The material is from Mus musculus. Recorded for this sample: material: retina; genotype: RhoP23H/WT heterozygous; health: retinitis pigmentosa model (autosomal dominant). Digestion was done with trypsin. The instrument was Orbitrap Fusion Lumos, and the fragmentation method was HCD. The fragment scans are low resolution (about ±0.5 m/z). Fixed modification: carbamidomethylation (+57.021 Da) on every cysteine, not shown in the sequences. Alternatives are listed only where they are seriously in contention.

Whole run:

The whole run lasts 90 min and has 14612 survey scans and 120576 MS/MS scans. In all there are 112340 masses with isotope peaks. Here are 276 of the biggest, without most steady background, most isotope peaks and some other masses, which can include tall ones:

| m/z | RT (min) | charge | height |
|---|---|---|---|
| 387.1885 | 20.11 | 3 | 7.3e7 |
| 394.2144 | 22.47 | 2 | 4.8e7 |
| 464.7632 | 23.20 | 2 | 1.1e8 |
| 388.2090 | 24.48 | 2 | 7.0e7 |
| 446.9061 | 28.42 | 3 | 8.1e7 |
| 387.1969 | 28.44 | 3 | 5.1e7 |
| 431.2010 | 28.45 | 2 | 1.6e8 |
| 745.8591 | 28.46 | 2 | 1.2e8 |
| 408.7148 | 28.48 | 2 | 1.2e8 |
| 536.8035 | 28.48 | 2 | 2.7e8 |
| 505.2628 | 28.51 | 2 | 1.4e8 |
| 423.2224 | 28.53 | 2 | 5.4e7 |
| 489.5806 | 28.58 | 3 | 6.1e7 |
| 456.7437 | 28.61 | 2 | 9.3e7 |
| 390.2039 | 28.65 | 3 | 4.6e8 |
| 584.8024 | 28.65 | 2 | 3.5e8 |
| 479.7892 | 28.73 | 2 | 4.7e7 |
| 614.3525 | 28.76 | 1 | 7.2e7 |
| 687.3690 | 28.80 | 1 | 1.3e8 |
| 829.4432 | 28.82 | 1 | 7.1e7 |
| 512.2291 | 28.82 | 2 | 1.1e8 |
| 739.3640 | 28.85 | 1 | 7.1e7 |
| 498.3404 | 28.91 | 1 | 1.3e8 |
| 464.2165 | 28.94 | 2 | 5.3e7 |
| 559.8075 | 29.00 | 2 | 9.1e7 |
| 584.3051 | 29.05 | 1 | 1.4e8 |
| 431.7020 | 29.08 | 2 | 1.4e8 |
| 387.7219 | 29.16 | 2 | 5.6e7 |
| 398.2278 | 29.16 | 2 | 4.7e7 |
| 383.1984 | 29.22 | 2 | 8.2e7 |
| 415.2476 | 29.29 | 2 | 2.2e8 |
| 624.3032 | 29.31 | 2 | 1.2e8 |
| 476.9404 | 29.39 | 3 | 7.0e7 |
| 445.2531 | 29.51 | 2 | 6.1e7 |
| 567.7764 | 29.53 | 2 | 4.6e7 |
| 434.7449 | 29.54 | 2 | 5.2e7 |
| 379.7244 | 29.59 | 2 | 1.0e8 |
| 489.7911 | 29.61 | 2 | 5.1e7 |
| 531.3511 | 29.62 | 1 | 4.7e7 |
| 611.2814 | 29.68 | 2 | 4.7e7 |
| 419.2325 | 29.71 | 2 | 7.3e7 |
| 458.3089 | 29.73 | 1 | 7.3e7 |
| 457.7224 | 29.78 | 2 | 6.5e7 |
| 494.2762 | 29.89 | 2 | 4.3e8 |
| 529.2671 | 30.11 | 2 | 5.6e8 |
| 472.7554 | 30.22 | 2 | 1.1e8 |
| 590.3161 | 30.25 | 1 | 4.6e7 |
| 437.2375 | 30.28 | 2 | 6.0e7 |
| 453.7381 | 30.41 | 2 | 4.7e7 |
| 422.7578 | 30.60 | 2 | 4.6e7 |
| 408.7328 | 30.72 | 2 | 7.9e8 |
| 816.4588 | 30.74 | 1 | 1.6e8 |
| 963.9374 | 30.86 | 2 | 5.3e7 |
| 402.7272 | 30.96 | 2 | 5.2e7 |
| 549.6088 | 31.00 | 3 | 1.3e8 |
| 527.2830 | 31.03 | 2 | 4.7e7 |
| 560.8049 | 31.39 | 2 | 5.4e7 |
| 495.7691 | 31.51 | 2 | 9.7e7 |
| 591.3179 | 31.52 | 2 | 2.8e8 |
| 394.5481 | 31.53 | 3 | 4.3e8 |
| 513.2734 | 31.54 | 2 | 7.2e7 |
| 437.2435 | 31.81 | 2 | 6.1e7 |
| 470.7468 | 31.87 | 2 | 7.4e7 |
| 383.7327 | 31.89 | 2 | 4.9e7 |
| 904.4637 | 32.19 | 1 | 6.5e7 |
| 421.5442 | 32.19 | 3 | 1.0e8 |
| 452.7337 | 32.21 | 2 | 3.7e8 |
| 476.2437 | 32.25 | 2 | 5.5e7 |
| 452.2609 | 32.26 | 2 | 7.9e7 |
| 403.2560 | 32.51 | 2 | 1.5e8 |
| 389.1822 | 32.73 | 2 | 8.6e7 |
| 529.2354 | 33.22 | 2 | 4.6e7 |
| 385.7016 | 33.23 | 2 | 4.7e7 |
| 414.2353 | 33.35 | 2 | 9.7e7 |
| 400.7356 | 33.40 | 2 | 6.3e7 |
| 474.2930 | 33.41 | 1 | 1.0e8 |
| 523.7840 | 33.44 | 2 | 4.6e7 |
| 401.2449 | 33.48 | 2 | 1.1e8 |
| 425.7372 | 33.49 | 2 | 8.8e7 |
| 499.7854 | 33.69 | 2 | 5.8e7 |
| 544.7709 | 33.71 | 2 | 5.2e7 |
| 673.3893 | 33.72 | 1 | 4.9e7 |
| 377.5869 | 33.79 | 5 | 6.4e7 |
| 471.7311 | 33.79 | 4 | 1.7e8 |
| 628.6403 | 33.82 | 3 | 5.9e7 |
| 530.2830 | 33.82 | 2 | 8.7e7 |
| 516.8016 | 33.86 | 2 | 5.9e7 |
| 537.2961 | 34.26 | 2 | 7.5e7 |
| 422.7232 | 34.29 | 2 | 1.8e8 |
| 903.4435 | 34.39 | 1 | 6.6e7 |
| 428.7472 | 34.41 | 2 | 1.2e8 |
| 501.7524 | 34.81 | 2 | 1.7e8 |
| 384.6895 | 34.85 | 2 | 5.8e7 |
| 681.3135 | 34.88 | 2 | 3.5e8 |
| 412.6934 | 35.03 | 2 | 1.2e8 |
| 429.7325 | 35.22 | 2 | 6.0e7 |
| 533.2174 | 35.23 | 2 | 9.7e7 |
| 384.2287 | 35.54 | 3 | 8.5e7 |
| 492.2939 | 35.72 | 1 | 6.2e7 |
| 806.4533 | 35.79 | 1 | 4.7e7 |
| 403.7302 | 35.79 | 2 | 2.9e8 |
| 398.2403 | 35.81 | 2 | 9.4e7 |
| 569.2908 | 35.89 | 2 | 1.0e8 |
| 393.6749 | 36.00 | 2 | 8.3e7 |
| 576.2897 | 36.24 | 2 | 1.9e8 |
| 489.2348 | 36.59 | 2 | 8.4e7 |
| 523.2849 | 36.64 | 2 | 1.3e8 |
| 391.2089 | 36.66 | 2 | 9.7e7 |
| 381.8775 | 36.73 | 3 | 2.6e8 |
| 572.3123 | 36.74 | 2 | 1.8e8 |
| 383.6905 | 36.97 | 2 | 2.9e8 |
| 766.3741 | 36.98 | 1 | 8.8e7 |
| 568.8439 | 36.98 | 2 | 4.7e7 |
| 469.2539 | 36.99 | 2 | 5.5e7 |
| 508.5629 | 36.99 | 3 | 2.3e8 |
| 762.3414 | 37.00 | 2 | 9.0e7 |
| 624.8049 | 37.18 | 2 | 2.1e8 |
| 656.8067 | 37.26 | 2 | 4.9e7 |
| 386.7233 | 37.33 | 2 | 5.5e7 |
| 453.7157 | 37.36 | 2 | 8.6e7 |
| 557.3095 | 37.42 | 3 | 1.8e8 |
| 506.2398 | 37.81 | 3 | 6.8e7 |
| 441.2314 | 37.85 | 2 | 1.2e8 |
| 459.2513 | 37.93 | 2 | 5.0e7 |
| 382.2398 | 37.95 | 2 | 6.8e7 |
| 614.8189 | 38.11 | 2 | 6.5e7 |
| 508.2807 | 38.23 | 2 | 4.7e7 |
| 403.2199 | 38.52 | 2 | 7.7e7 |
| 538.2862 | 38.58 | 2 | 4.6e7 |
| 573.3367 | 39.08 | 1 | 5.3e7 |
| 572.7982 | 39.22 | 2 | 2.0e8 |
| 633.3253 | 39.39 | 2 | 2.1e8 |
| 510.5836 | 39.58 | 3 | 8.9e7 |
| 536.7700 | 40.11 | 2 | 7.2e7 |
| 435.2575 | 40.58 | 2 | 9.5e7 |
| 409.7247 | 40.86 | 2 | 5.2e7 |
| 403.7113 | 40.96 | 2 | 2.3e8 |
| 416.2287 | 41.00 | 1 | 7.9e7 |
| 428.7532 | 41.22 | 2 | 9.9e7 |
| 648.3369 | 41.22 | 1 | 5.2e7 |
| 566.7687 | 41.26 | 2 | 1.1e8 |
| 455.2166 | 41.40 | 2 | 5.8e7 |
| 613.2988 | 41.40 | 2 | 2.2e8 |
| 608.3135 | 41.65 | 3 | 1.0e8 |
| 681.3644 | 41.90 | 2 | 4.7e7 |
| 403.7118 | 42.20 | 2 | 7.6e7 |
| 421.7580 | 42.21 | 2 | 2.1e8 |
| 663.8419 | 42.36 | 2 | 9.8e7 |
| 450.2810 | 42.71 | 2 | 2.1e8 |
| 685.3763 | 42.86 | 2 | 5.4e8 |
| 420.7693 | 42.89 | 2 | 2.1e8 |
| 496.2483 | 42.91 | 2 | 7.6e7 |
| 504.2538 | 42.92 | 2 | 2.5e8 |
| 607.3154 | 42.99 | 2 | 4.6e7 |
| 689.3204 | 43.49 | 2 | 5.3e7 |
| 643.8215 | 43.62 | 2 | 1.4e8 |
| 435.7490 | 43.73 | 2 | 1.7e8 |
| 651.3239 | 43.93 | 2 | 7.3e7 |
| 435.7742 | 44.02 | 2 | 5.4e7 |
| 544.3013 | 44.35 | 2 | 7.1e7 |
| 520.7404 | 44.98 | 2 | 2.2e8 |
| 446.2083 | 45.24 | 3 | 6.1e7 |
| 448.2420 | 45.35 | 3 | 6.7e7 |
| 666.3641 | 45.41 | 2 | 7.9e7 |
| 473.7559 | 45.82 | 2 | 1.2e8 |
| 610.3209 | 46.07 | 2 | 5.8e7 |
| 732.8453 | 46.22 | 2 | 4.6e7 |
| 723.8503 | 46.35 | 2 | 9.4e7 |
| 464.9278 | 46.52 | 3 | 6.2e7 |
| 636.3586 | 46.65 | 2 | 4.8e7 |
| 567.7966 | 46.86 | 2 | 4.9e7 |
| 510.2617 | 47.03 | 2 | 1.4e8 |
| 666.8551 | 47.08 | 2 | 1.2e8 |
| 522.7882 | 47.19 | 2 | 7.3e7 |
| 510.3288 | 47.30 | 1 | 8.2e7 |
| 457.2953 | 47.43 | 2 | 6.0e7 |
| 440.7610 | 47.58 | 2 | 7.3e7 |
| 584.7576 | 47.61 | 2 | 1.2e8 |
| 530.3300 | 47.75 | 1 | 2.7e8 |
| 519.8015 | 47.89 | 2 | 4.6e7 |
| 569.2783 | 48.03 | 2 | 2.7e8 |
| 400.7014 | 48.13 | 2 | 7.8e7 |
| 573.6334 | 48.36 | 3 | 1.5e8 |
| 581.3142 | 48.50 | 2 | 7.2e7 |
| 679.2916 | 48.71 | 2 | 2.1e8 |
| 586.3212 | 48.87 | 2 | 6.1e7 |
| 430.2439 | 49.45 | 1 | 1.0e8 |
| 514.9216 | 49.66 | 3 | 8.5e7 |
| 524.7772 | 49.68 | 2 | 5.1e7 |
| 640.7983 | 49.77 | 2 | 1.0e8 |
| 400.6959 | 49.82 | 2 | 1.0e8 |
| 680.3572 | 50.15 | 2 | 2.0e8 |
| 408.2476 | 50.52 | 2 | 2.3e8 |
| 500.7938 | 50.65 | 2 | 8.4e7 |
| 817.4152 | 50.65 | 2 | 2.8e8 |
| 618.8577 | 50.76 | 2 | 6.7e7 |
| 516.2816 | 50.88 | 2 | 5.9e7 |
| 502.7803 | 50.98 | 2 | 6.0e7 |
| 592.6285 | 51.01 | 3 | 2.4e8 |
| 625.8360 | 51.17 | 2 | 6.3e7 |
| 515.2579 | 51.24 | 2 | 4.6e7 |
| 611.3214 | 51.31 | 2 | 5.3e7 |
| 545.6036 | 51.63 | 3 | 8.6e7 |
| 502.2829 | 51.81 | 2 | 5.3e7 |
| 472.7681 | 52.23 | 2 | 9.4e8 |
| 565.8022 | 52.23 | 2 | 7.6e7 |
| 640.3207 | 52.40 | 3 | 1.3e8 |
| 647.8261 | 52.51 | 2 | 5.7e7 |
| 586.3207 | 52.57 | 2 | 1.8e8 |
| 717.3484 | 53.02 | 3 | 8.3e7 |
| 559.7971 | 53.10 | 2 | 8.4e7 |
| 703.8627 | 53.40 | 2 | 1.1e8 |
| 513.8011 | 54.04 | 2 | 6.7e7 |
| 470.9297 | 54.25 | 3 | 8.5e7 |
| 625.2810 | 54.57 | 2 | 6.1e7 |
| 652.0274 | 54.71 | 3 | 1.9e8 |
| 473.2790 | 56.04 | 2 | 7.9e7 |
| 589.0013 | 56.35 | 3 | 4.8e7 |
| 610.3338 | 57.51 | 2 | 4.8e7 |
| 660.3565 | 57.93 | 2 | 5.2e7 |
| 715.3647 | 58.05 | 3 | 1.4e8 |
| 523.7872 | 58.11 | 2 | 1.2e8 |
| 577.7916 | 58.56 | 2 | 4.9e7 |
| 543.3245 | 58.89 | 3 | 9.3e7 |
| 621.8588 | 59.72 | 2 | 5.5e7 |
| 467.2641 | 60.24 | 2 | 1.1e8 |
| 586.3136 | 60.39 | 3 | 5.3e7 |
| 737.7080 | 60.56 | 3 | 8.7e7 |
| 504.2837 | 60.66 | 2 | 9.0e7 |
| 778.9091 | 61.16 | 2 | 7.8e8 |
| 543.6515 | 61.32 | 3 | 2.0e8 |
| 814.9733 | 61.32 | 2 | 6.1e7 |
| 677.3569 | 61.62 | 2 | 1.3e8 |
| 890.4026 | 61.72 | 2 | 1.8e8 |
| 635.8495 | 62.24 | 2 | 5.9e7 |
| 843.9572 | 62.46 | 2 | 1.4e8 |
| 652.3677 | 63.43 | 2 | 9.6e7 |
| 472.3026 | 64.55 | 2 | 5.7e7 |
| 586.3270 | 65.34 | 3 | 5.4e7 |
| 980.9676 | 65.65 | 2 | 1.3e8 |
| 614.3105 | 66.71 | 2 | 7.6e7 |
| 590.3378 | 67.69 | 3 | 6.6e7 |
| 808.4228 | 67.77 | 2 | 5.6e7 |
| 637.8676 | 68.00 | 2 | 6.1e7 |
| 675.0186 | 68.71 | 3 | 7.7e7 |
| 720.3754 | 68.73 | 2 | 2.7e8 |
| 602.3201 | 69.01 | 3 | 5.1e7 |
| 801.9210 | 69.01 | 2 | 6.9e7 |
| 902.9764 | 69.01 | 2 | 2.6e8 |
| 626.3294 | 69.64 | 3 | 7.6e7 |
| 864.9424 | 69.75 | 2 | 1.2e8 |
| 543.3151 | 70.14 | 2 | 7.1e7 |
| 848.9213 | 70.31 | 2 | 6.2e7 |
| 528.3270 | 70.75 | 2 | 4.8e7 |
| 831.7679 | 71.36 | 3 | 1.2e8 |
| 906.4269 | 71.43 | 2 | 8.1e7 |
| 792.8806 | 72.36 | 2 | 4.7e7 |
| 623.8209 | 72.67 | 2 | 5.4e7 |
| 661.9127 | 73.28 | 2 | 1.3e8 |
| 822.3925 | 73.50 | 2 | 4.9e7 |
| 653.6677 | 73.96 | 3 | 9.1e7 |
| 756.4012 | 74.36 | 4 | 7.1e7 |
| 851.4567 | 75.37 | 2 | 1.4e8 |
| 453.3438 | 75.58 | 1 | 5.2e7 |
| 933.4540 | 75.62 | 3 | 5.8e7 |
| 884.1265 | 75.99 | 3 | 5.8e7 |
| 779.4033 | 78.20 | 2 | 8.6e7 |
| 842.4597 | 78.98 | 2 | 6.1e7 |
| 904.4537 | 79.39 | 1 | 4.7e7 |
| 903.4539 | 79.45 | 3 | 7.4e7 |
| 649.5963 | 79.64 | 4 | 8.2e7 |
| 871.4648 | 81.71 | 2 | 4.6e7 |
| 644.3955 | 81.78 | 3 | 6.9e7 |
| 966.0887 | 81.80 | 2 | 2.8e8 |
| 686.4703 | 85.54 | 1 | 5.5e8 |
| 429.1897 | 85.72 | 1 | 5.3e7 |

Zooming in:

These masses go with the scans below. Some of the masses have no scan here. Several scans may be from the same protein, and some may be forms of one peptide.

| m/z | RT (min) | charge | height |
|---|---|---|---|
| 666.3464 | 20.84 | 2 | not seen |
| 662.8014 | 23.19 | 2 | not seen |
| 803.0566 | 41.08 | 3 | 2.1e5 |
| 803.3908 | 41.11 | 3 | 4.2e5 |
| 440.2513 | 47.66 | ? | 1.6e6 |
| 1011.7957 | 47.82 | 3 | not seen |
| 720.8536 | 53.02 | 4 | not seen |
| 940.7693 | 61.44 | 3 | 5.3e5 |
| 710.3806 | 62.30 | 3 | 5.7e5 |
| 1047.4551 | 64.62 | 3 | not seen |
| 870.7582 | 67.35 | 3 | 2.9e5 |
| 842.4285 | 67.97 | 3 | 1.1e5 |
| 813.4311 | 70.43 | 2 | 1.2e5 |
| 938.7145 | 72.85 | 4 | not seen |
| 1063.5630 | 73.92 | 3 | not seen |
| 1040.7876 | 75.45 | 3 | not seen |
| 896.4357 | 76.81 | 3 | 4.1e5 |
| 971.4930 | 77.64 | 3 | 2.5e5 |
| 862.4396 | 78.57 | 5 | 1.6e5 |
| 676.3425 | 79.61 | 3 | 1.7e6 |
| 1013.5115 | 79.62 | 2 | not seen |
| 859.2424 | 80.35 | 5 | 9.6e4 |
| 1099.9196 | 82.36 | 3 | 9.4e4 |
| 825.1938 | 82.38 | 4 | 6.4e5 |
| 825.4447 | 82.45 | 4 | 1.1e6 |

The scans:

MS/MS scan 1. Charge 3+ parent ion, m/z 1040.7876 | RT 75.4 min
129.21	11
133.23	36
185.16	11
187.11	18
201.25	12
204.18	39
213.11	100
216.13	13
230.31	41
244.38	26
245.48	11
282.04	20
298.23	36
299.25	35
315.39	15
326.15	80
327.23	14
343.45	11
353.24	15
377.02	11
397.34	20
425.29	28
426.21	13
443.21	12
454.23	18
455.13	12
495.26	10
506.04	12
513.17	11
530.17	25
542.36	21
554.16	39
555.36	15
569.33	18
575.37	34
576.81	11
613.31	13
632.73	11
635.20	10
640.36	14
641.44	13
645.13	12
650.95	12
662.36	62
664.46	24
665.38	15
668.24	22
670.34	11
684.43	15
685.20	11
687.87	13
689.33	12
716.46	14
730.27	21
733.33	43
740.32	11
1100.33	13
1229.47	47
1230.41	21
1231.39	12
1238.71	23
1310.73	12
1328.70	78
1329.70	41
Candidate sequences:
- APLATGEDDDDEVPDLVENFDEASKNEAN at M+1: high
Fragment annotation:
y1: 133.23
y2: 204.18
y5: 575.37
y6: 662.36
y7: 733.33
y11: 1238.71
y12^2: 684.43
b4: 353.24
b5: 454.23
b7: 640.36
b11: 1100.33
b13: 1328.70
y2-17: 187.11
y7-17: 716.46
b12 or b23^2: 1229.47
b13 M+1: 1329.70

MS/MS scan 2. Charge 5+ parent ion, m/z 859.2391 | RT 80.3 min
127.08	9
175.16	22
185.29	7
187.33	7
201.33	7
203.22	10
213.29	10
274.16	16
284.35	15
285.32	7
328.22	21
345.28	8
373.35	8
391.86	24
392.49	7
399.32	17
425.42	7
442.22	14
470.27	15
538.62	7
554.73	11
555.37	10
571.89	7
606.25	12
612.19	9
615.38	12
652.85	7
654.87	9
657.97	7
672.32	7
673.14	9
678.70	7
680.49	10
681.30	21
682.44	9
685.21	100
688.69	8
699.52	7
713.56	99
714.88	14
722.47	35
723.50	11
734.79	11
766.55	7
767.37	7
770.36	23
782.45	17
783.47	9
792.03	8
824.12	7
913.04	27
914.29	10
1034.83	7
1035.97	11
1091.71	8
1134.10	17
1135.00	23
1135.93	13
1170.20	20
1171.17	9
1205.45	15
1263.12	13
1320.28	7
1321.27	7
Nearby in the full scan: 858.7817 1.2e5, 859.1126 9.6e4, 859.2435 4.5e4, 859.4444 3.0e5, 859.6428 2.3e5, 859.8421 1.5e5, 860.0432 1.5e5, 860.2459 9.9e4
Candidate sequences:
- AMAALTDHPYASLTLPDDAASDCLFLRPGLPGATPFLLHR: very high
Fragment annotation:
y1: 175.16
y3: 425.42
y3^2: 213.29
y5: 685.21
y6: 782.45
y6^2: 391.86
y7^2: 442.22
y13^2: 688.69
y14^2: 766.55
y20^2: 1134.10
y22^2: 1205.45
y23^2: 1263.12
y24^2: 1320.28
y25^3: 913.04
b2: 203.22
b3: 274.16
b4: 345.28
b11^2: 571.89
b12^2: 615.38
b14^2: 722.47
y10-17: 1091.71
b14-18^2: 713.56
y6 M+1: 783.47

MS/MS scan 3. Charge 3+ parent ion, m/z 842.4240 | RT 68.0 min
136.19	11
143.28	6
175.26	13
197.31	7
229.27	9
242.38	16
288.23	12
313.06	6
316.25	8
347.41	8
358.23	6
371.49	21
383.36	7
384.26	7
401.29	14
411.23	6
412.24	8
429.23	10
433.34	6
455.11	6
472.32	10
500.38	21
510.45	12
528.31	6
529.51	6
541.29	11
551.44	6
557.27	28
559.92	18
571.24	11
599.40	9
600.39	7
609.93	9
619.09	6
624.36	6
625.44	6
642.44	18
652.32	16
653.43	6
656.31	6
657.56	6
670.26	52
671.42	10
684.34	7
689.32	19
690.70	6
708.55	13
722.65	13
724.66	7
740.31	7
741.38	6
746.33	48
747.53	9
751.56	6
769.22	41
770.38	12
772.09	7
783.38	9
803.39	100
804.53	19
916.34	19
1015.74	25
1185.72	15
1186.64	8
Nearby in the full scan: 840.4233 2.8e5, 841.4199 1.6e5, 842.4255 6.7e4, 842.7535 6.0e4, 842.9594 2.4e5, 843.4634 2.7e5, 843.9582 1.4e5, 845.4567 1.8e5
Candidate sequences: none found

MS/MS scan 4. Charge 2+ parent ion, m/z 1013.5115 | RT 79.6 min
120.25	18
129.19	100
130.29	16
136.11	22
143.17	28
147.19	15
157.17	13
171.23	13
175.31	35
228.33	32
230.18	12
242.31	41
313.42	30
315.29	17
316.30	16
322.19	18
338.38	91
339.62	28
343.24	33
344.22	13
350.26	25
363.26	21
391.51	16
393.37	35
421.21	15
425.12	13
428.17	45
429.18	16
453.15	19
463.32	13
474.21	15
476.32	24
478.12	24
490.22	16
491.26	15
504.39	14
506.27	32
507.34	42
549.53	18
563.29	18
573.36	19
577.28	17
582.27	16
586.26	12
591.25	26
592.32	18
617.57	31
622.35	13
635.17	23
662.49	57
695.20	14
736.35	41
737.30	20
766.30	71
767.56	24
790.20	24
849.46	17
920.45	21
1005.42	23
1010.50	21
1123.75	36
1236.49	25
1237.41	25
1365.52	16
Candidate sequences:
- IKADYAQLLEDMQNAFR: very high
Fragment annotation:
y1: 175.31
y2: 322.19
y3: 393.37
y4: 507.34
y5: 635.17
y6: 766.30
y8: 1010.50
y9: 1123.75
y10: 1236.49
b2: 242.31
b3: 313.42
b4: 428.17
b5: 591.25
b6: 662.49
y1-18: 157.17
y5-18: 617.57
b5-18: 573.36
a5: 563.29
prec-17^2: 1005.42
Imm-F: 120.25
Imm-Y: 136.11
b4 M+1: 429.18

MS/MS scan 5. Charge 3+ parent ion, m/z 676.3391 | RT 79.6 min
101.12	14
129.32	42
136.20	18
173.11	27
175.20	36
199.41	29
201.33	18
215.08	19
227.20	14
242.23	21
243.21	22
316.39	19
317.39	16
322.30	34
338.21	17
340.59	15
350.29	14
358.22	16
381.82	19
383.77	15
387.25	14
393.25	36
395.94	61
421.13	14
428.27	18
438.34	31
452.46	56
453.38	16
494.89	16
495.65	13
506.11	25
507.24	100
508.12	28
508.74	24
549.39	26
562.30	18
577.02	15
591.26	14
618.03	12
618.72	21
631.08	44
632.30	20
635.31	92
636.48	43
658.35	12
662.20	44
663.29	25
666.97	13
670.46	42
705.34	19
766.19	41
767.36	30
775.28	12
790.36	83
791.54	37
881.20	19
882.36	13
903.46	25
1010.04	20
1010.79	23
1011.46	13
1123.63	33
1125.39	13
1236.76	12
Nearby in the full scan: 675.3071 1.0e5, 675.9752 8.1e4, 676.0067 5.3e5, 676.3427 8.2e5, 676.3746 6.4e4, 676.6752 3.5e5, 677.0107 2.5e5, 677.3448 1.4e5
Candidate sequences:
- IKADYAQLLEDMQNAFR at M+1: high
Fragment annotation:
y1: 175.20
y2: 322.30
y3: 393.25
y4: 507.24
y5: 635.31
y6: 766.19
y6^2: 383.77
y7: 881.20
y8^2: 506.11
y9: 1123.63
y9^2: 562.30
y10: 1236.76
y10^2: 618.72
b2: 242.23
b4: 428.27
b5: 591.26
b6: 662.20
b7: 790.36
b7^2: 395.94
b8: 903.46
b8^2: 452.46
b9^2: 508.74
b11^2: 631.08
Imm-Y: 136.20
y4 M+1: 508.12
y5 M+1: 636.48
b6 M+1: 663.29
b7 M+1: 791.54
y7 M+1: 882.36

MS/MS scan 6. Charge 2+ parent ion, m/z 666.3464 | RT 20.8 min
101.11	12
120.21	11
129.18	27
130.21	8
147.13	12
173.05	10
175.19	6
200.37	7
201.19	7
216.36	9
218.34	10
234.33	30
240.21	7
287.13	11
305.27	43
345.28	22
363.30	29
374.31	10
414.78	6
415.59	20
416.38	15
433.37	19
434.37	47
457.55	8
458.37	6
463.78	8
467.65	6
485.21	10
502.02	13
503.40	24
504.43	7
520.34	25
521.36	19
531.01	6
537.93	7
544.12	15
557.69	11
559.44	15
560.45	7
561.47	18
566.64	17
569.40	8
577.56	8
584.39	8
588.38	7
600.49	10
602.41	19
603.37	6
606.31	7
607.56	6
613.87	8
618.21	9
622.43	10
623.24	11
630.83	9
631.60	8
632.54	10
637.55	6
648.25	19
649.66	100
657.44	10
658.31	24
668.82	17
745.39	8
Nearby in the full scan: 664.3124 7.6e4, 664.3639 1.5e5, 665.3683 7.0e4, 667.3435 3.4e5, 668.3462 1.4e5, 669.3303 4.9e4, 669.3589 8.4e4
Candidate sequences:
- AEEKEADKAAAAK: high
Fragment annotation:
y1: 147.13
y2: 218.34
y6: 559.44
y8: 745.39
y10^2: 502.02
y12^2: 630.83
b6: 658.31
y1-18: 129.18
b5-18: 569.40
a2: 173.05
y6 M+1: 560.45

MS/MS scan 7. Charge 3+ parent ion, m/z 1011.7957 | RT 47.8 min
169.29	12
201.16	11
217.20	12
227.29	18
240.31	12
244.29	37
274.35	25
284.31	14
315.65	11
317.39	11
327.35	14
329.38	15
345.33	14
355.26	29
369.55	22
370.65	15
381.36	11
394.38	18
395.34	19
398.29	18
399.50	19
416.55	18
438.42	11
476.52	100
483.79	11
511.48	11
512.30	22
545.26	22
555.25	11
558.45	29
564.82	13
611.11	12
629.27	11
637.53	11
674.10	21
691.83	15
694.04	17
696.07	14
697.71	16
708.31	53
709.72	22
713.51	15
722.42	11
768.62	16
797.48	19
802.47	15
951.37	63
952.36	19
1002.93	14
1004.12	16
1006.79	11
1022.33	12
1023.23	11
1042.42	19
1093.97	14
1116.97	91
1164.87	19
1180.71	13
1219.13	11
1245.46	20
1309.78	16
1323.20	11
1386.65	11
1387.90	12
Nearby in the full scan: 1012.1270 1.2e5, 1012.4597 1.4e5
Candidate sequences:
- SEGAAEEQPEPAPAPEQEAAAPGPAAGGEAPK with a sodium ion in place of a proton (+21.982 Da); the site is not settled: high
Fragment annotation:
y2: 244.29
y6: 558.45
y7: 629.27
y9: 797.48
y9^2: 399.50
y11: 951.37
y11^2: 476.52
y14: 1164.87
y16^2: 722.42
y24^2: 1116.97
y25^2: 1180.71
y26^2: 1245.46
y27^2: 1309.78
b2: 217.20
b3: 274.35
b4: 345.33
b6: 545.26
b8: 802.47
b20^2: 1006.79
b21^2: 1042.42
y2-17: 227.29
b5-18: 398.29
y11 M+1: 952.36

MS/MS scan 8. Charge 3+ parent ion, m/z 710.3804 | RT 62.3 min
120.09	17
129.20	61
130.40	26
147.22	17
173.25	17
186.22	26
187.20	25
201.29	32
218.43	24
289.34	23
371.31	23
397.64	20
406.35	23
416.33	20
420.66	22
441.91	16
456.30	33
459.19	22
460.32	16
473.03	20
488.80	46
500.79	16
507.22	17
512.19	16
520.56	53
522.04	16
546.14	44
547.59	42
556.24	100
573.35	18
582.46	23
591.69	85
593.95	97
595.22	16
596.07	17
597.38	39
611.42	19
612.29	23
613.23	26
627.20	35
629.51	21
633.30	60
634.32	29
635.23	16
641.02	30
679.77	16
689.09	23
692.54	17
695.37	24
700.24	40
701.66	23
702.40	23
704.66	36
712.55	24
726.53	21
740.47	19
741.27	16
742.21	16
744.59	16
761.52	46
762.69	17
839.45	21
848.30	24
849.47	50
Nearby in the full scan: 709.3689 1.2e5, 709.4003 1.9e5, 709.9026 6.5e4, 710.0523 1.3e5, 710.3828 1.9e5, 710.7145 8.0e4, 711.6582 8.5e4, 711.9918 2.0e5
Candidate sequences:
- KSQGPLEVAEAAVSQSSGLAAK at M+1: low
- KSQ[Deamidated]GPLEVAEAAVSQSSGLAAK: very low
A deamidated peptide is hard to tell from a heavier isotope of the unmodified one.
Fragment annotation for the first candidate:
y1: 147.22
y5: 459.19
y6: 546.14
y7: 633.30
y8: 761.52
y9: 848.30
b4^2: 201.29
b6: 611.42
b8: 839.45
b10^2: 520.56
b11^2: 556.24
b12^2: 591.69
b13^2: 641.02
y7 M+1: 634.32
y8 M+1: 762.69

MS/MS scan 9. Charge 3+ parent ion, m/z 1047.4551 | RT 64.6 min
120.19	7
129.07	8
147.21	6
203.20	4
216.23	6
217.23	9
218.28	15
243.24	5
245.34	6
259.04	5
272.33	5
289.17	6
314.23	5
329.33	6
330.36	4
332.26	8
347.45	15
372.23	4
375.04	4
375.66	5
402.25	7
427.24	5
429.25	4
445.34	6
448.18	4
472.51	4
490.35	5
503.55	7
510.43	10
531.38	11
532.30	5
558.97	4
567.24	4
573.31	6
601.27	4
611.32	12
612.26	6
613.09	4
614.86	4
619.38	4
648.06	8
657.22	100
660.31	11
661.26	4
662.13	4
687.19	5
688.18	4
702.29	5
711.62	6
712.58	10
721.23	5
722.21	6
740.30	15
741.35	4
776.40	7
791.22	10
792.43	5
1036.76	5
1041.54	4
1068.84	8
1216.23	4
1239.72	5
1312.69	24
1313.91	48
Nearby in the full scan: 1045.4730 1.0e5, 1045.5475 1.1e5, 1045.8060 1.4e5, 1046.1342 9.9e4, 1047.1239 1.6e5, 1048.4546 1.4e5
Candidate sequences:
- CKLEEMGFQDSDGDSQPFSLQETYEAK at M+1: low
- CKLEEMGFQ[Deamidated]DSDGDSQPFSLQETYEAK: very low
- CKLEEMGFQDSDGDSQPFSLQ[Deamidated]ETYEAK: very low
- CKLEEMGFQDSDGDSQ[Deamidated]PFSLQETYEAK: very low
Fragment annotation for the first candidate:
y1: 147.21
y2: 218.28
y3: 347.45
y4: 510.43
y5: 611.32
y6: 740.30
y11: 1312.69
y11^2: 657.22
b2: 289.17
b3: 402.25
b4: 531.38
b5: 660.31
b6: 791.22
b18^2: 1036.76
y1-18: 129.07
y11-18^2: 648.06
Imm-F: 120.19
b4 M+1: 532.30
y5 M+1: 612.26
b5 M+1: 661.26
y6 M+1: 741.35

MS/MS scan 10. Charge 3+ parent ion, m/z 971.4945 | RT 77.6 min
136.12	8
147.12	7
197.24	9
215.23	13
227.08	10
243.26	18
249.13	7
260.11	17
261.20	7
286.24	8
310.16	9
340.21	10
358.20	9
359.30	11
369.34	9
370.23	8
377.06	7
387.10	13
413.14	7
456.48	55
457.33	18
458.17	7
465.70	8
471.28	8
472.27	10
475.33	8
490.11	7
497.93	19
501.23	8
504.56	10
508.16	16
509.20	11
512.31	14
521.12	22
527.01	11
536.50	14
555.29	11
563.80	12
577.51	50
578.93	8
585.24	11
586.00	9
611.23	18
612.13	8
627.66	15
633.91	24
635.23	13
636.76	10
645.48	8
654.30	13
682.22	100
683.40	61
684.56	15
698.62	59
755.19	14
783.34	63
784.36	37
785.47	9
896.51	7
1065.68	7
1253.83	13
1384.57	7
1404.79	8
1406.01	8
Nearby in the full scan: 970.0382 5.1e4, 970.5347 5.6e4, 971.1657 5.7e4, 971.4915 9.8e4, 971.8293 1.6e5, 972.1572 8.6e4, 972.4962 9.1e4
Candidate sequences:
- QHFIQEEQILEIDCTMLTPEPVLK at M+1: high
Fragment annotation:
y1: 147.12
y2: 260.11
y3: 359.30
y5: 585.24
y6: 682.22
y8: 896.51
b3: 413.14
b5: 654.30
b8^2: 521.12
b9^2: 577.51
b10^2: 633.91
b11^2: 698.62
b2-17: 249.13
b4-18: 508.16
y4 or b7^2: 456.48
b12^2 or a6: 755.19
y7 or b6: 783.34

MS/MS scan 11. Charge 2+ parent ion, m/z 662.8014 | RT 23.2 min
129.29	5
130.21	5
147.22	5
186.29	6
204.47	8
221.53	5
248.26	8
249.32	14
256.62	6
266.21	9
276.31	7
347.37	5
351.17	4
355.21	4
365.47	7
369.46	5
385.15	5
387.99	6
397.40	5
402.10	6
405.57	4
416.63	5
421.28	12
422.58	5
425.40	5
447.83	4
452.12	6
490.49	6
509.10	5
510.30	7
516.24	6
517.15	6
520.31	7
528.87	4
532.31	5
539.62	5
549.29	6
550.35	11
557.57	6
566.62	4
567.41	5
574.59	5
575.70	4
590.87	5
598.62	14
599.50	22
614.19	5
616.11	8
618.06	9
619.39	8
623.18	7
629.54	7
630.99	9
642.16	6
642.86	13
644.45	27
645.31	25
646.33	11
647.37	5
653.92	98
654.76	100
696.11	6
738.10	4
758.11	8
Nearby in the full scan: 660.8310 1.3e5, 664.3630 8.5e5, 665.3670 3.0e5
Candidate sequences:
- QHVCHIEGCGK: very high
Fragment annotation:
y1: 147.22
y4: 421.28
y5: 550.35
b2: 266.21
y5-18: 532.31
b2-18: 248.26
b2-17: 249.32
b5-18: 644.45
prec-18^2: 653.92
prec-17^2: 654.76

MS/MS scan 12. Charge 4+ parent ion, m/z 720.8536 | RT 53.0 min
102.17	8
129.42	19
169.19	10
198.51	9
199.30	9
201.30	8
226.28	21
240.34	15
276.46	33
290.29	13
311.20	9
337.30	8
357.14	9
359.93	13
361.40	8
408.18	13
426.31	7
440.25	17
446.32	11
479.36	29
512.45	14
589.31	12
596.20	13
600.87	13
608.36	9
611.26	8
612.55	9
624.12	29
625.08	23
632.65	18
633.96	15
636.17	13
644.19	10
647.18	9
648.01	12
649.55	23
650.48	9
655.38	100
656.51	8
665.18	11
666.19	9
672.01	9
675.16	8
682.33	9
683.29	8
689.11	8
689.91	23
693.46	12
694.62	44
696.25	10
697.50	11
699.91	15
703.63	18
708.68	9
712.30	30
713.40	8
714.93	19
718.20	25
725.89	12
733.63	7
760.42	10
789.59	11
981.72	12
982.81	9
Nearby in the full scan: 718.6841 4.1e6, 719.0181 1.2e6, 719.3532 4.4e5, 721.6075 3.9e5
Candidate sequences:
- APAPAAPAAAEPQAEAPAAAASSEQSVAVKE + a sodium ion in place of a proton (+21.982 Da) (site open): high
Fragment annotation:
y2: 276.46
y4: 446.32
y6: 632.65
y7: 760.42
b2: 169.19
b3: 240.34
b4: 337.30
b5: 408.18
b6: 479.36
b10: 789.59

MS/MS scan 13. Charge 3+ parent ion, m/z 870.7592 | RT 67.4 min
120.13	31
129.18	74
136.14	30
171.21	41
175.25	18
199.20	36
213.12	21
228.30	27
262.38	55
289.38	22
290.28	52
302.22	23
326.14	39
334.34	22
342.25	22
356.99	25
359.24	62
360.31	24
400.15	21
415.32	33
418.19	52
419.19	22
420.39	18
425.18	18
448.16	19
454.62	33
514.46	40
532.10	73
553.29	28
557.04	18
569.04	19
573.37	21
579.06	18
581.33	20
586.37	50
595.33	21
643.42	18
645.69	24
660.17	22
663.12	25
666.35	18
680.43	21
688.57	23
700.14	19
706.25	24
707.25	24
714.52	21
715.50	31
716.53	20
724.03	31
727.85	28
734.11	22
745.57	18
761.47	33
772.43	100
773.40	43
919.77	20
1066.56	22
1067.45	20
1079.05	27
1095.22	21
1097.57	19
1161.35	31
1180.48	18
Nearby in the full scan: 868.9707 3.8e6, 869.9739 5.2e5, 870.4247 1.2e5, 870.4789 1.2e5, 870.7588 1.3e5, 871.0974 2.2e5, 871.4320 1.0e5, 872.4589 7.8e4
Candidate sequences:
- CEQCQSVVKPDIVFFGENLPSR at M+1: high
Fragment annotation:
y1: 175.25
y2: 262.38
y3: 359.24
y5: 586.37
y6: 715.50
y7: 772.43
y9: 1066.56
y15^3: 573.37
b3: 418.19
b5: 706.25
b11^2: 666.35
b15^2: 919.77
y3-17: 342.25
y12-18^2: 688.57
b3-18: 400.15
Imm-F: 120.13
y7 M+1: 773.40

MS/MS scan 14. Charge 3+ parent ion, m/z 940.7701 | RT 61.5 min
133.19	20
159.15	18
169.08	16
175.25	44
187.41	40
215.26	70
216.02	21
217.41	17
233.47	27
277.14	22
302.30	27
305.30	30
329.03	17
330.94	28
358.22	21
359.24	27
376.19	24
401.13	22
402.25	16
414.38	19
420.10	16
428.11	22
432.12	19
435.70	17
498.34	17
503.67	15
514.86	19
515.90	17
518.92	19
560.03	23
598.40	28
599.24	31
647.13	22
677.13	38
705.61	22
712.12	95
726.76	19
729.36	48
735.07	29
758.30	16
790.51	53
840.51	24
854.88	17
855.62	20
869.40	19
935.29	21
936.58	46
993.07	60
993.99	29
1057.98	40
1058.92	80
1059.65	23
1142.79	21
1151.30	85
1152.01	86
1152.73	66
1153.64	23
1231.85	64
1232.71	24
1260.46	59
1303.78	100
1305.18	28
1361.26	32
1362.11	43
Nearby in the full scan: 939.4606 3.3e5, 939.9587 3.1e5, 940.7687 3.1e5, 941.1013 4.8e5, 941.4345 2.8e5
Candidate sequences:
- VDSGCWMLYERPNYQ[Deamidated]GHQYFLR: low
- VDSGCWMLYERPN[Deamidated]YQGHQYFLR: very low
- VDSGCWMLYERPNYQGHQ[Deamidated]YFLR: very low
Positional isomers that this scan does not fully resolve.
Fragment annotation for the first candidate:
y1: 175.25
y4: 598.40
y12^2: 790.51
y13^2: 854.88
y14^2: 936.58
y15^2: 993.07
y16^2: 1058.92
y17^2: 1152.01
y18^2: 1231.85
y19^2: 1260.46
y20^2: 1303.78
y21^2: 1361.26
b2: 215.26
b3: 302.30
b4: 359.24
y17-18^2: 1142.79
Imm-W: 159.15

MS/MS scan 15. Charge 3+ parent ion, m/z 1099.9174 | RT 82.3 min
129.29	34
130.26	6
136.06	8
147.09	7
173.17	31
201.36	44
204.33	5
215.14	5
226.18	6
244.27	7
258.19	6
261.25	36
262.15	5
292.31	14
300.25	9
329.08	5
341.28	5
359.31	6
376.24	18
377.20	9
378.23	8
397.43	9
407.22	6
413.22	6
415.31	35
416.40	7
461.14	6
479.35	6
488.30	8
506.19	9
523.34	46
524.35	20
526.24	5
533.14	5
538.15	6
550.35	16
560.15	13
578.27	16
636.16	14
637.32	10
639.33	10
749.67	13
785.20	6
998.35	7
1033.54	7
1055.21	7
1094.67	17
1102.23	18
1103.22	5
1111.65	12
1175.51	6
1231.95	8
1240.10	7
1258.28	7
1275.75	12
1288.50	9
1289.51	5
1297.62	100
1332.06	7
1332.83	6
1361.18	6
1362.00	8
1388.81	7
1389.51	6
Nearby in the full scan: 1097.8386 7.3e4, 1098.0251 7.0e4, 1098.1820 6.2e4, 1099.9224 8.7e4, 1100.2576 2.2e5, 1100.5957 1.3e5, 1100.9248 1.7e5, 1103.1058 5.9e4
Candidate sequences:
- SIVDYKPSLDLLEQQHQLIQEALIFDNK: very high
Fragment annotation:
y1: 147.09
y2: 261.25
y3: 376.24
y4: 523.34
y5: 636.16
y6: 749.67
y13^2: 785.20
b2: 201.36
b3: 300.25
b4: 415.31
b5: 578.27
b10^2: 560.15
b17^2: 998.35
b20^2: 1175.51
b23^2: 1332.06
y1-18: 129.29
y2-17: 244.27
y3-17: 359.31
y4-17: 506.19
b4-18: 397.43
b19-18^2: 1102.23
a2: 173.17
a5: 550.35
Imm-Y: 136.06
b4 M+1: 416.40
y4 M+1: 524.35

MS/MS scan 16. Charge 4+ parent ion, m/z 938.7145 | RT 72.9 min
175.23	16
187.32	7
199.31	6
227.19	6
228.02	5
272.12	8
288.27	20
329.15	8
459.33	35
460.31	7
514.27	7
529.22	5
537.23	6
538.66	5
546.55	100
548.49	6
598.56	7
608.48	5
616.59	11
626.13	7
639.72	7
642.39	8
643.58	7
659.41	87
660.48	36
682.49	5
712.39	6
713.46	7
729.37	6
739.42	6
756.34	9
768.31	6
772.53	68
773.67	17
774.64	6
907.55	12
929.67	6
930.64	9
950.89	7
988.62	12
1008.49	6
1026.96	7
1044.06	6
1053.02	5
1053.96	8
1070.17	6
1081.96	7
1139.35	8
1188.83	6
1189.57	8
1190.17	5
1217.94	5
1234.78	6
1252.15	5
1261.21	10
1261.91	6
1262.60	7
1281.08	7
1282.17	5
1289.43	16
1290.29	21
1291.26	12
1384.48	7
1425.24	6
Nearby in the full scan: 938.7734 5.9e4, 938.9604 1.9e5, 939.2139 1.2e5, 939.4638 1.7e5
Candidate sequences:
- KEAESCDCLQGFQLTHSLGGGTGSGMGTLLISK[Carbamyl]IR: high
Fragment annotation:
y1: 175.23
y2: 288.27
y3: 459.33
y4: 546.55
y5: 659.41
y6: 772.53
y11^2: 616.59
b3: 329.15
b12^2: 713.46
b18^2: 1053.02
b24^2: 1261.21
b25^2: 1289.43
y5-17: 642.39
b24-18^2: 1252.15
b28-18^2: 1425.24
y3 M+1: 460.31
y5 M+1: 660.48
y6 M+1: 773.67

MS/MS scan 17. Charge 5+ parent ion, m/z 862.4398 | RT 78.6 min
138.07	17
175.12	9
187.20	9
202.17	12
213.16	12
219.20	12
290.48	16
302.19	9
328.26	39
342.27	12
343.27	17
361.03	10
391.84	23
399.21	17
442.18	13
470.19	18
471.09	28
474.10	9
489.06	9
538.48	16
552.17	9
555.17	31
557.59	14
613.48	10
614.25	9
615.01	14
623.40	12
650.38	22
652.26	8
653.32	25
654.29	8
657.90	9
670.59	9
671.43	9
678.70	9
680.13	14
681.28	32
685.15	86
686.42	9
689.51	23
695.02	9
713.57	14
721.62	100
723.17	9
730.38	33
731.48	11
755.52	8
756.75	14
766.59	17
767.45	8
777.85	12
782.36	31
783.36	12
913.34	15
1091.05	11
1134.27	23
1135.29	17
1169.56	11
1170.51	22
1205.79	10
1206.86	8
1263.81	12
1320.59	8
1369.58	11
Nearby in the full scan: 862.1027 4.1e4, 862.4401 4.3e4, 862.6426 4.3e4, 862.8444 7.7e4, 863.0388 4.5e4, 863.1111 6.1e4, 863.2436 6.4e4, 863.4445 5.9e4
Against scan 2, this peptide measures about 16.00 Da heavier. Shared peaks include scan 2's y1, y3^2, y5, y6, y6^2, y14^2, y20^2 and y24^2. Moved by the same mass, divided by the ion's charge: scan 2's b2 to 219.20, b4 to 361.03, b12^2 to 623.40, b14^2 to 730.38.
Candidate sequences:
- AM[Oxidation]AALTDHPYASLTLPDDAASDCLFLRPGLPGATPFLLHR: very high
Fragment annotation:
y1: 175.12
y3^2: 213.16
y4: 538.48
y5: 685.15
y6: 782.36
y6^2: 391.84
y10^2: 555.17
y14^2: 766.59
y20^2: 1134.27
y20^3: 756.75
y21^2: 1169.56
y24^2: 1320.59
b2: 219.20
b4: 361.03
b5: 474.10
b12^2: 623.40
b13^2: 680.13
b14^2: 730.38
y5^2 or b4-18: 343.27
y6 M+1: 783.36

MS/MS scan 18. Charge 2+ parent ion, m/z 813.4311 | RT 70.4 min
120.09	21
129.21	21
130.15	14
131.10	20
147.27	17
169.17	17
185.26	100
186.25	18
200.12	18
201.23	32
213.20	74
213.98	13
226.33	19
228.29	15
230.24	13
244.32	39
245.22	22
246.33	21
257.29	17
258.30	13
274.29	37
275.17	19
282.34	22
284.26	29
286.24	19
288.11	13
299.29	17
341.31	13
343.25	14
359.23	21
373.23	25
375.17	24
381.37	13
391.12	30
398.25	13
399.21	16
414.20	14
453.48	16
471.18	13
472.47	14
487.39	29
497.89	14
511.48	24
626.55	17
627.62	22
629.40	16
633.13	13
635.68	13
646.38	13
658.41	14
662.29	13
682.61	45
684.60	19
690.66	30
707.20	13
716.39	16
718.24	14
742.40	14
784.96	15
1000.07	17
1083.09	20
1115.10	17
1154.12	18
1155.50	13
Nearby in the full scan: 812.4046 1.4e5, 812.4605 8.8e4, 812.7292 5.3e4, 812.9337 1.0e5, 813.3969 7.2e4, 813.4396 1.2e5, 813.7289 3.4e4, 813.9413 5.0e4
Candidate sequences:
- VIANLDYSDFQ[Deamidated]IVK: moderate
- VIANLDYSDFQIVK at M+1: very low
A deamidated peptide is hard to tell from a heavier isotope of the unmodified one.
Fragment annotation for the first candidate:
y1: 147.27
y3: 359.23
b2: 213.20
b3: 284.26
b4: 398.25
b5: 511.48
b6: 626.55
y1-18: 129.21
y2-18: 228.29
y3-18: 341.31
b4-17: 381.37
a2: 185.26
Imm-F: 120.09

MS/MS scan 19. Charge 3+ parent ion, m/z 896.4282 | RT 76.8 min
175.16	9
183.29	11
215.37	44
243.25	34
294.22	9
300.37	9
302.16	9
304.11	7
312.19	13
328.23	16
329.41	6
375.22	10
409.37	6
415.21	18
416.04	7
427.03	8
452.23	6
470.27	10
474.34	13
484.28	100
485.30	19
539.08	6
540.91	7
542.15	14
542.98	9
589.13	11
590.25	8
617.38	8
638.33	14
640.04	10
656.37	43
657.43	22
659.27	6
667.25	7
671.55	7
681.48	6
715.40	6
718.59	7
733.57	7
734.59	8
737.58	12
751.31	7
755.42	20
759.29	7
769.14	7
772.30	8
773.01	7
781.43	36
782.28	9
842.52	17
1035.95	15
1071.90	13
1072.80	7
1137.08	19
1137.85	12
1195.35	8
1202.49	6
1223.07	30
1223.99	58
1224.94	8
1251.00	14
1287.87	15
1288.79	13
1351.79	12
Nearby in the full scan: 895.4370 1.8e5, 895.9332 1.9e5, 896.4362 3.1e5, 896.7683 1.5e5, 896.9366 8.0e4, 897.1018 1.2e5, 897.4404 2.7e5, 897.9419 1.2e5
Candidate sequences:
- LEGDMATIQVYEETSGVSVGDPVLR plus a sodium ion in place of a proton (+21.982 Da), site not determined: high
Fragment annotation:
y1: 175.16
y4: 484.28
y6: 656.37
y7: 755.42
y8: 842.52
y20^2: 1071.90
y21^2: 1137.08
y23^2: 1223.07
y24^2: 1287.87
b2: 243.25
b4: 415.21
b6: 617.38
b13^2: 751.31
y6-18: 638.33
y5^2 or b3: 300.37
y19^2 or b20-18^2: 1035.95
b4 M+1: 416.04
y4 M+1: 485.30
y6 M+1: 657.43

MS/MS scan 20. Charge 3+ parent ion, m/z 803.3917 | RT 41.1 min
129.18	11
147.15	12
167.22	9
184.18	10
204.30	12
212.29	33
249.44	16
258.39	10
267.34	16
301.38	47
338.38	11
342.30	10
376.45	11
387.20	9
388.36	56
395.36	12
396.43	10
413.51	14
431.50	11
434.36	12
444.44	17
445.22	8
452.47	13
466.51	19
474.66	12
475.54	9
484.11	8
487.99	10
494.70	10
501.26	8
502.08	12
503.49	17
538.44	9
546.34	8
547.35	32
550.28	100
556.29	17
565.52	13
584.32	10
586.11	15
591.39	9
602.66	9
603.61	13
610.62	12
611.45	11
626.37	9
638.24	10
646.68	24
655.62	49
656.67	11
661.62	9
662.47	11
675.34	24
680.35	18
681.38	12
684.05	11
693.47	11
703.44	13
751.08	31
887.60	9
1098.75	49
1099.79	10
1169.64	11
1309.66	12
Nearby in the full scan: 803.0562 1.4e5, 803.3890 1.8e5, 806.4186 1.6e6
Candidate sequences:
- EHANIDAQSGSQAPNPSTTISPGK at M+1: high
Fragment annotation:
y1: 147.15
y2: 204.30
y3: 301.38
y4: 388.36
y6: 602.66
y7: 703.44
y9: 887.60
y9^2: 444.44
y11: 1098.75
y11^2: 550.28
y12: 1169.64
b2: 267.34
b3: 338.38
b4: 452.47
b5: 565.52
b6: 680.35
b7^2: 376.45
b9^2: 484.11
b13: 1309.66
b13^2: 655.62
y1-18: 129.18
b4-18: 434.36
b5-18: 547.35
b6-18: 662.47
y11 M+1: 1099.79

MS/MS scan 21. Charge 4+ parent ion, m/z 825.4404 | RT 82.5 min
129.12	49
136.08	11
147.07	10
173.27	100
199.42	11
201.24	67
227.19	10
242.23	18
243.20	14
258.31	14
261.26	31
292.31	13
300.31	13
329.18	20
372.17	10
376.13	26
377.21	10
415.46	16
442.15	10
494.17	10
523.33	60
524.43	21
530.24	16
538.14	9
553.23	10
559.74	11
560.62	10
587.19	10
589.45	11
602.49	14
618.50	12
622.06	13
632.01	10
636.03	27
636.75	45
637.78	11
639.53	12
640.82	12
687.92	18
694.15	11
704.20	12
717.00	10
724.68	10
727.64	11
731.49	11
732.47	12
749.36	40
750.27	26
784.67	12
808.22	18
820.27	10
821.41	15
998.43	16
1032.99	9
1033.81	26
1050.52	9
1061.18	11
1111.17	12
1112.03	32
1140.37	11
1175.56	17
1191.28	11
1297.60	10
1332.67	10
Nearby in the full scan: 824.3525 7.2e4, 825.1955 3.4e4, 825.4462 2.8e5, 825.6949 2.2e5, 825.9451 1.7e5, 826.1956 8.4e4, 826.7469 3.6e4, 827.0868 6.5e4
Candidate sequences:
- SIVDYKPSLDLLEQQHQLIQEALIFDNK at M+1: moderate
- SIVDYKPSLDLLEQQHQLIQ[Deamidated]EALIFDNK: very low
A deamidated peptide is hard to tell from a heavier isotope of the unmodified one.
Fragment annotation for the first candidate:
y1: 147.07
y2: 261.26
y3: 376.13
y4: 523.33
y5: 636.75
y6: 749.36
y18^3: 727.64
b2: 201.24
b3: 300.31
b4: 415.46
b17^2: 998.43
b19^2: 1111.17
b20^2: 1175.56
y1-18: 129.12
y5-18: 618.50
y6-18: 731.49
y6-17: 732.47
a2: 173.27
Imm-Y: 136.08
y4 M+1: 524.43
y5 M+1: 637.78

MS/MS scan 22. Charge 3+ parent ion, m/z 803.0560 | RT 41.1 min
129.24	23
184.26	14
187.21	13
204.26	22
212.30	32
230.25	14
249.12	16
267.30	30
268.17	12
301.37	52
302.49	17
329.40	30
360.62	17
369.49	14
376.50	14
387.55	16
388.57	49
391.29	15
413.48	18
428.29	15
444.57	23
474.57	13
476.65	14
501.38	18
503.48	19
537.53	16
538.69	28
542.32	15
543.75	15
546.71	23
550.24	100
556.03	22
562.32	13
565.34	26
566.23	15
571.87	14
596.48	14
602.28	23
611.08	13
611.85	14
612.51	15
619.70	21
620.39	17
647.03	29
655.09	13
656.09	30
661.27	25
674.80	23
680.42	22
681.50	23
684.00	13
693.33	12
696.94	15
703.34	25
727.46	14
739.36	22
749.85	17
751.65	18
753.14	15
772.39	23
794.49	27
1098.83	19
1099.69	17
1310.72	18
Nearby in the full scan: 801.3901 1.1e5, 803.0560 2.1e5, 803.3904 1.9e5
Candidate sequences:
- EHANIDAQSGSQAPNPSTTISPGK: very high
Fragment annotation:
y2: 204.26
y3: 301.37
y4: 388.57
y5: 501.38
y6: 602.28
y7: 703.34
y9^2: 444.57
y11: 1098.83
y11^2: 550.24
y14^2: 693.33
b2: 267.30
b5: 565.34
b6: 680.42
b7^2: 376.50
b11^2: 556.03
y1-18: 129.24
y2-17: 187.21
b2-18: 249.12
b12-18^2: 611.08

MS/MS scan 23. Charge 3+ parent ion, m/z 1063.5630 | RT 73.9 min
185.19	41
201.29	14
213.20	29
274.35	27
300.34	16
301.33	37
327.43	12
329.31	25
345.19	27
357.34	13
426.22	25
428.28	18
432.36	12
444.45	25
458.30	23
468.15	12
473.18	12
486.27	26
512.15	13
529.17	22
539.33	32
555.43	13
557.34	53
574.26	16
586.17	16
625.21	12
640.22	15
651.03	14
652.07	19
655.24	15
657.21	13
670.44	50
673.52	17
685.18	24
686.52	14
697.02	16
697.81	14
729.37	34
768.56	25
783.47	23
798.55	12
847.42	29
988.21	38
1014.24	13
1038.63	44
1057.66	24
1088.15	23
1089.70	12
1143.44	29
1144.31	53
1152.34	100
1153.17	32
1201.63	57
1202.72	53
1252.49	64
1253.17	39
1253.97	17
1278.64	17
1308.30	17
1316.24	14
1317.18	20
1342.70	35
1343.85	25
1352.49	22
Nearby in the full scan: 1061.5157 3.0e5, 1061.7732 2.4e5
Candidate sequences:
- IVSGEAQTVQVTPENLQDFVGKPVFTVER at M+1: high
Fragment annotation:
y7: 847.42
y11: 1278.64
y17^2: 988.21
y18^2: 1038.63
y19^2: 1088.15
y20^2: 1152.34
y21^2: 1201.63
y22^2: 1252.49
y23^2: 1316.24
b2: 213.20
b3: 300.34
b4: 357.34
b5: 486.27
b6: 557.34
b7: 685.18
b25^2: 1342.70
b6-18: 539.33
a2: 185.19
a5: 458.30

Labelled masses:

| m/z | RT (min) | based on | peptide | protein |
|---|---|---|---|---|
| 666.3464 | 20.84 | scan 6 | AEEKEADKAAAAK | Basp1 |
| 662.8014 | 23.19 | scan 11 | QHVCHIEGCGK | Sp4 |
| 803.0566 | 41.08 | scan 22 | EHANIDAQSGSQAPNPSTTISPGK | Sirt2 |
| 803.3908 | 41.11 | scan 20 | EHANIDAQSGSQAPNPSTTISPGK at M+1 | Sirt2 |
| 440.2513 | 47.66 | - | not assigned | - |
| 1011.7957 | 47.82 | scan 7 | SEGAAEEQPEPAPAPEQEAAAPGPAAGGEAPK plus a sodium ion in place of a proton (+21.982 Da), site not determined | Basp1 |
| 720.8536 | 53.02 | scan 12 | APAPAAPAAAEPQAEAPAAAASSEQSVAVKE, carrying a sodium ion in place of a proton (+21.982 Da) at an undetermined site | Basp1 |
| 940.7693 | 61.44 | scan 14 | VDSGCWMLYERPNYQ[Deamidated]GHQYFLR (site uncertain) | Crygc (or a close relative) |
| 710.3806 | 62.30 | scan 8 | KSQGPLEVAEAAVSQSSGLAAK at M+1 (uncertain) | Macroh2a2, if the peptide is right |
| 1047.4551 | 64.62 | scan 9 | CKLEEMGFQDSDGDSQPFSLQETYEAK at M+1 (modification uncertain) | Septin8 |
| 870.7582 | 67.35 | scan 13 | CEQCQSVVKPDIVFFGENLPSR at M+1 | Sirt2 |
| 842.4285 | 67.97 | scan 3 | not assigned | - |
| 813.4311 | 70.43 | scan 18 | VIANLDYSDFQ[Deamidated]IVK (uncertain) | Acyp1 |
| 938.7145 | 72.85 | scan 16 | KEAESCDCLQGFQLTHSLGGGTGSGMGTLLISK[Carbamyl]IR | Tubb5 (or a close relative) |
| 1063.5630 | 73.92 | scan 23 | IVSGEAQTVQVTPENLQDFVGKPVFTVER at M+1 | Lonp1 |
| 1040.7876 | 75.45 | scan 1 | APLATGEDDDDEVPDLVENFDEASKNEAN at M+1 | Btf3 |
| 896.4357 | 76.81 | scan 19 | LEGDMATIQVYEETSGVSVGDPVLR, carrying a sodium ion in place of a proton (+21.982 Da) at an undetermined site | Atp6v1a |
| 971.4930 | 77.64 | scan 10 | QHFIQEEQILEIDCTMLTPEPVLK at M+1 | Gars1 |
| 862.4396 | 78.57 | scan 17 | AM[Oxidation]AALTDHPYASLTLPDDAASDCLFLRPGLPGATPFLLHR | Ddah2 |
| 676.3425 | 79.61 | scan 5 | IKADYAQLLEDMQNAFR at M+1 | Atp6v1a |
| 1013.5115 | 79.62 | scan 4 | IKADYAQLLEDMQNAFR | Atp6v1a |
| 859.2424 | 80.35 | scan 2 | AMAALTDHPYASLTLPDDAASDCLFLRPGLPGATPFLLHR | Ddah2 |
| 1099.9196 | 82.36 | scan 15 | SIVDYKPSLDLLEQQHQLIQEALIFDNK | Actn4 |
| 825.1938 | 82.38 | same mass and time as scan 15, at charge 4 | SIVDYKPSLDLLEQQHQLIQEALIFDNK | Actn4 |
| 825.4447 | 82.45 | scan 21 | SIVDYKPSLDLLEQQHQLIQEALIFDNK at M+1 (uncertain) | Actn4, if the peptide is right |

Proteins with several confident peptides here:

- Scans 4, 5 and 19: 2 peptides of V-type proton ATPase catalytic subunit A (Atp6v1a, P50516). These scans cover residues 57-81 and 597-613 of its 617 residues.
- Scans 6, 7 and 12: 3 peptides of Brain acid soluble protein 1 (Basp1, Q91XV3). These scans cover residues 69-81, 92-123 and 196-226 of its 226 residues.
- Scans 13, 20 and 22: 2 peptides of NAD-dependent protein deacetylase sirtuin-2 (Sirt2, Q8VDQ8). These scans cover residues 221-242 and 348-371 of its 389 residues.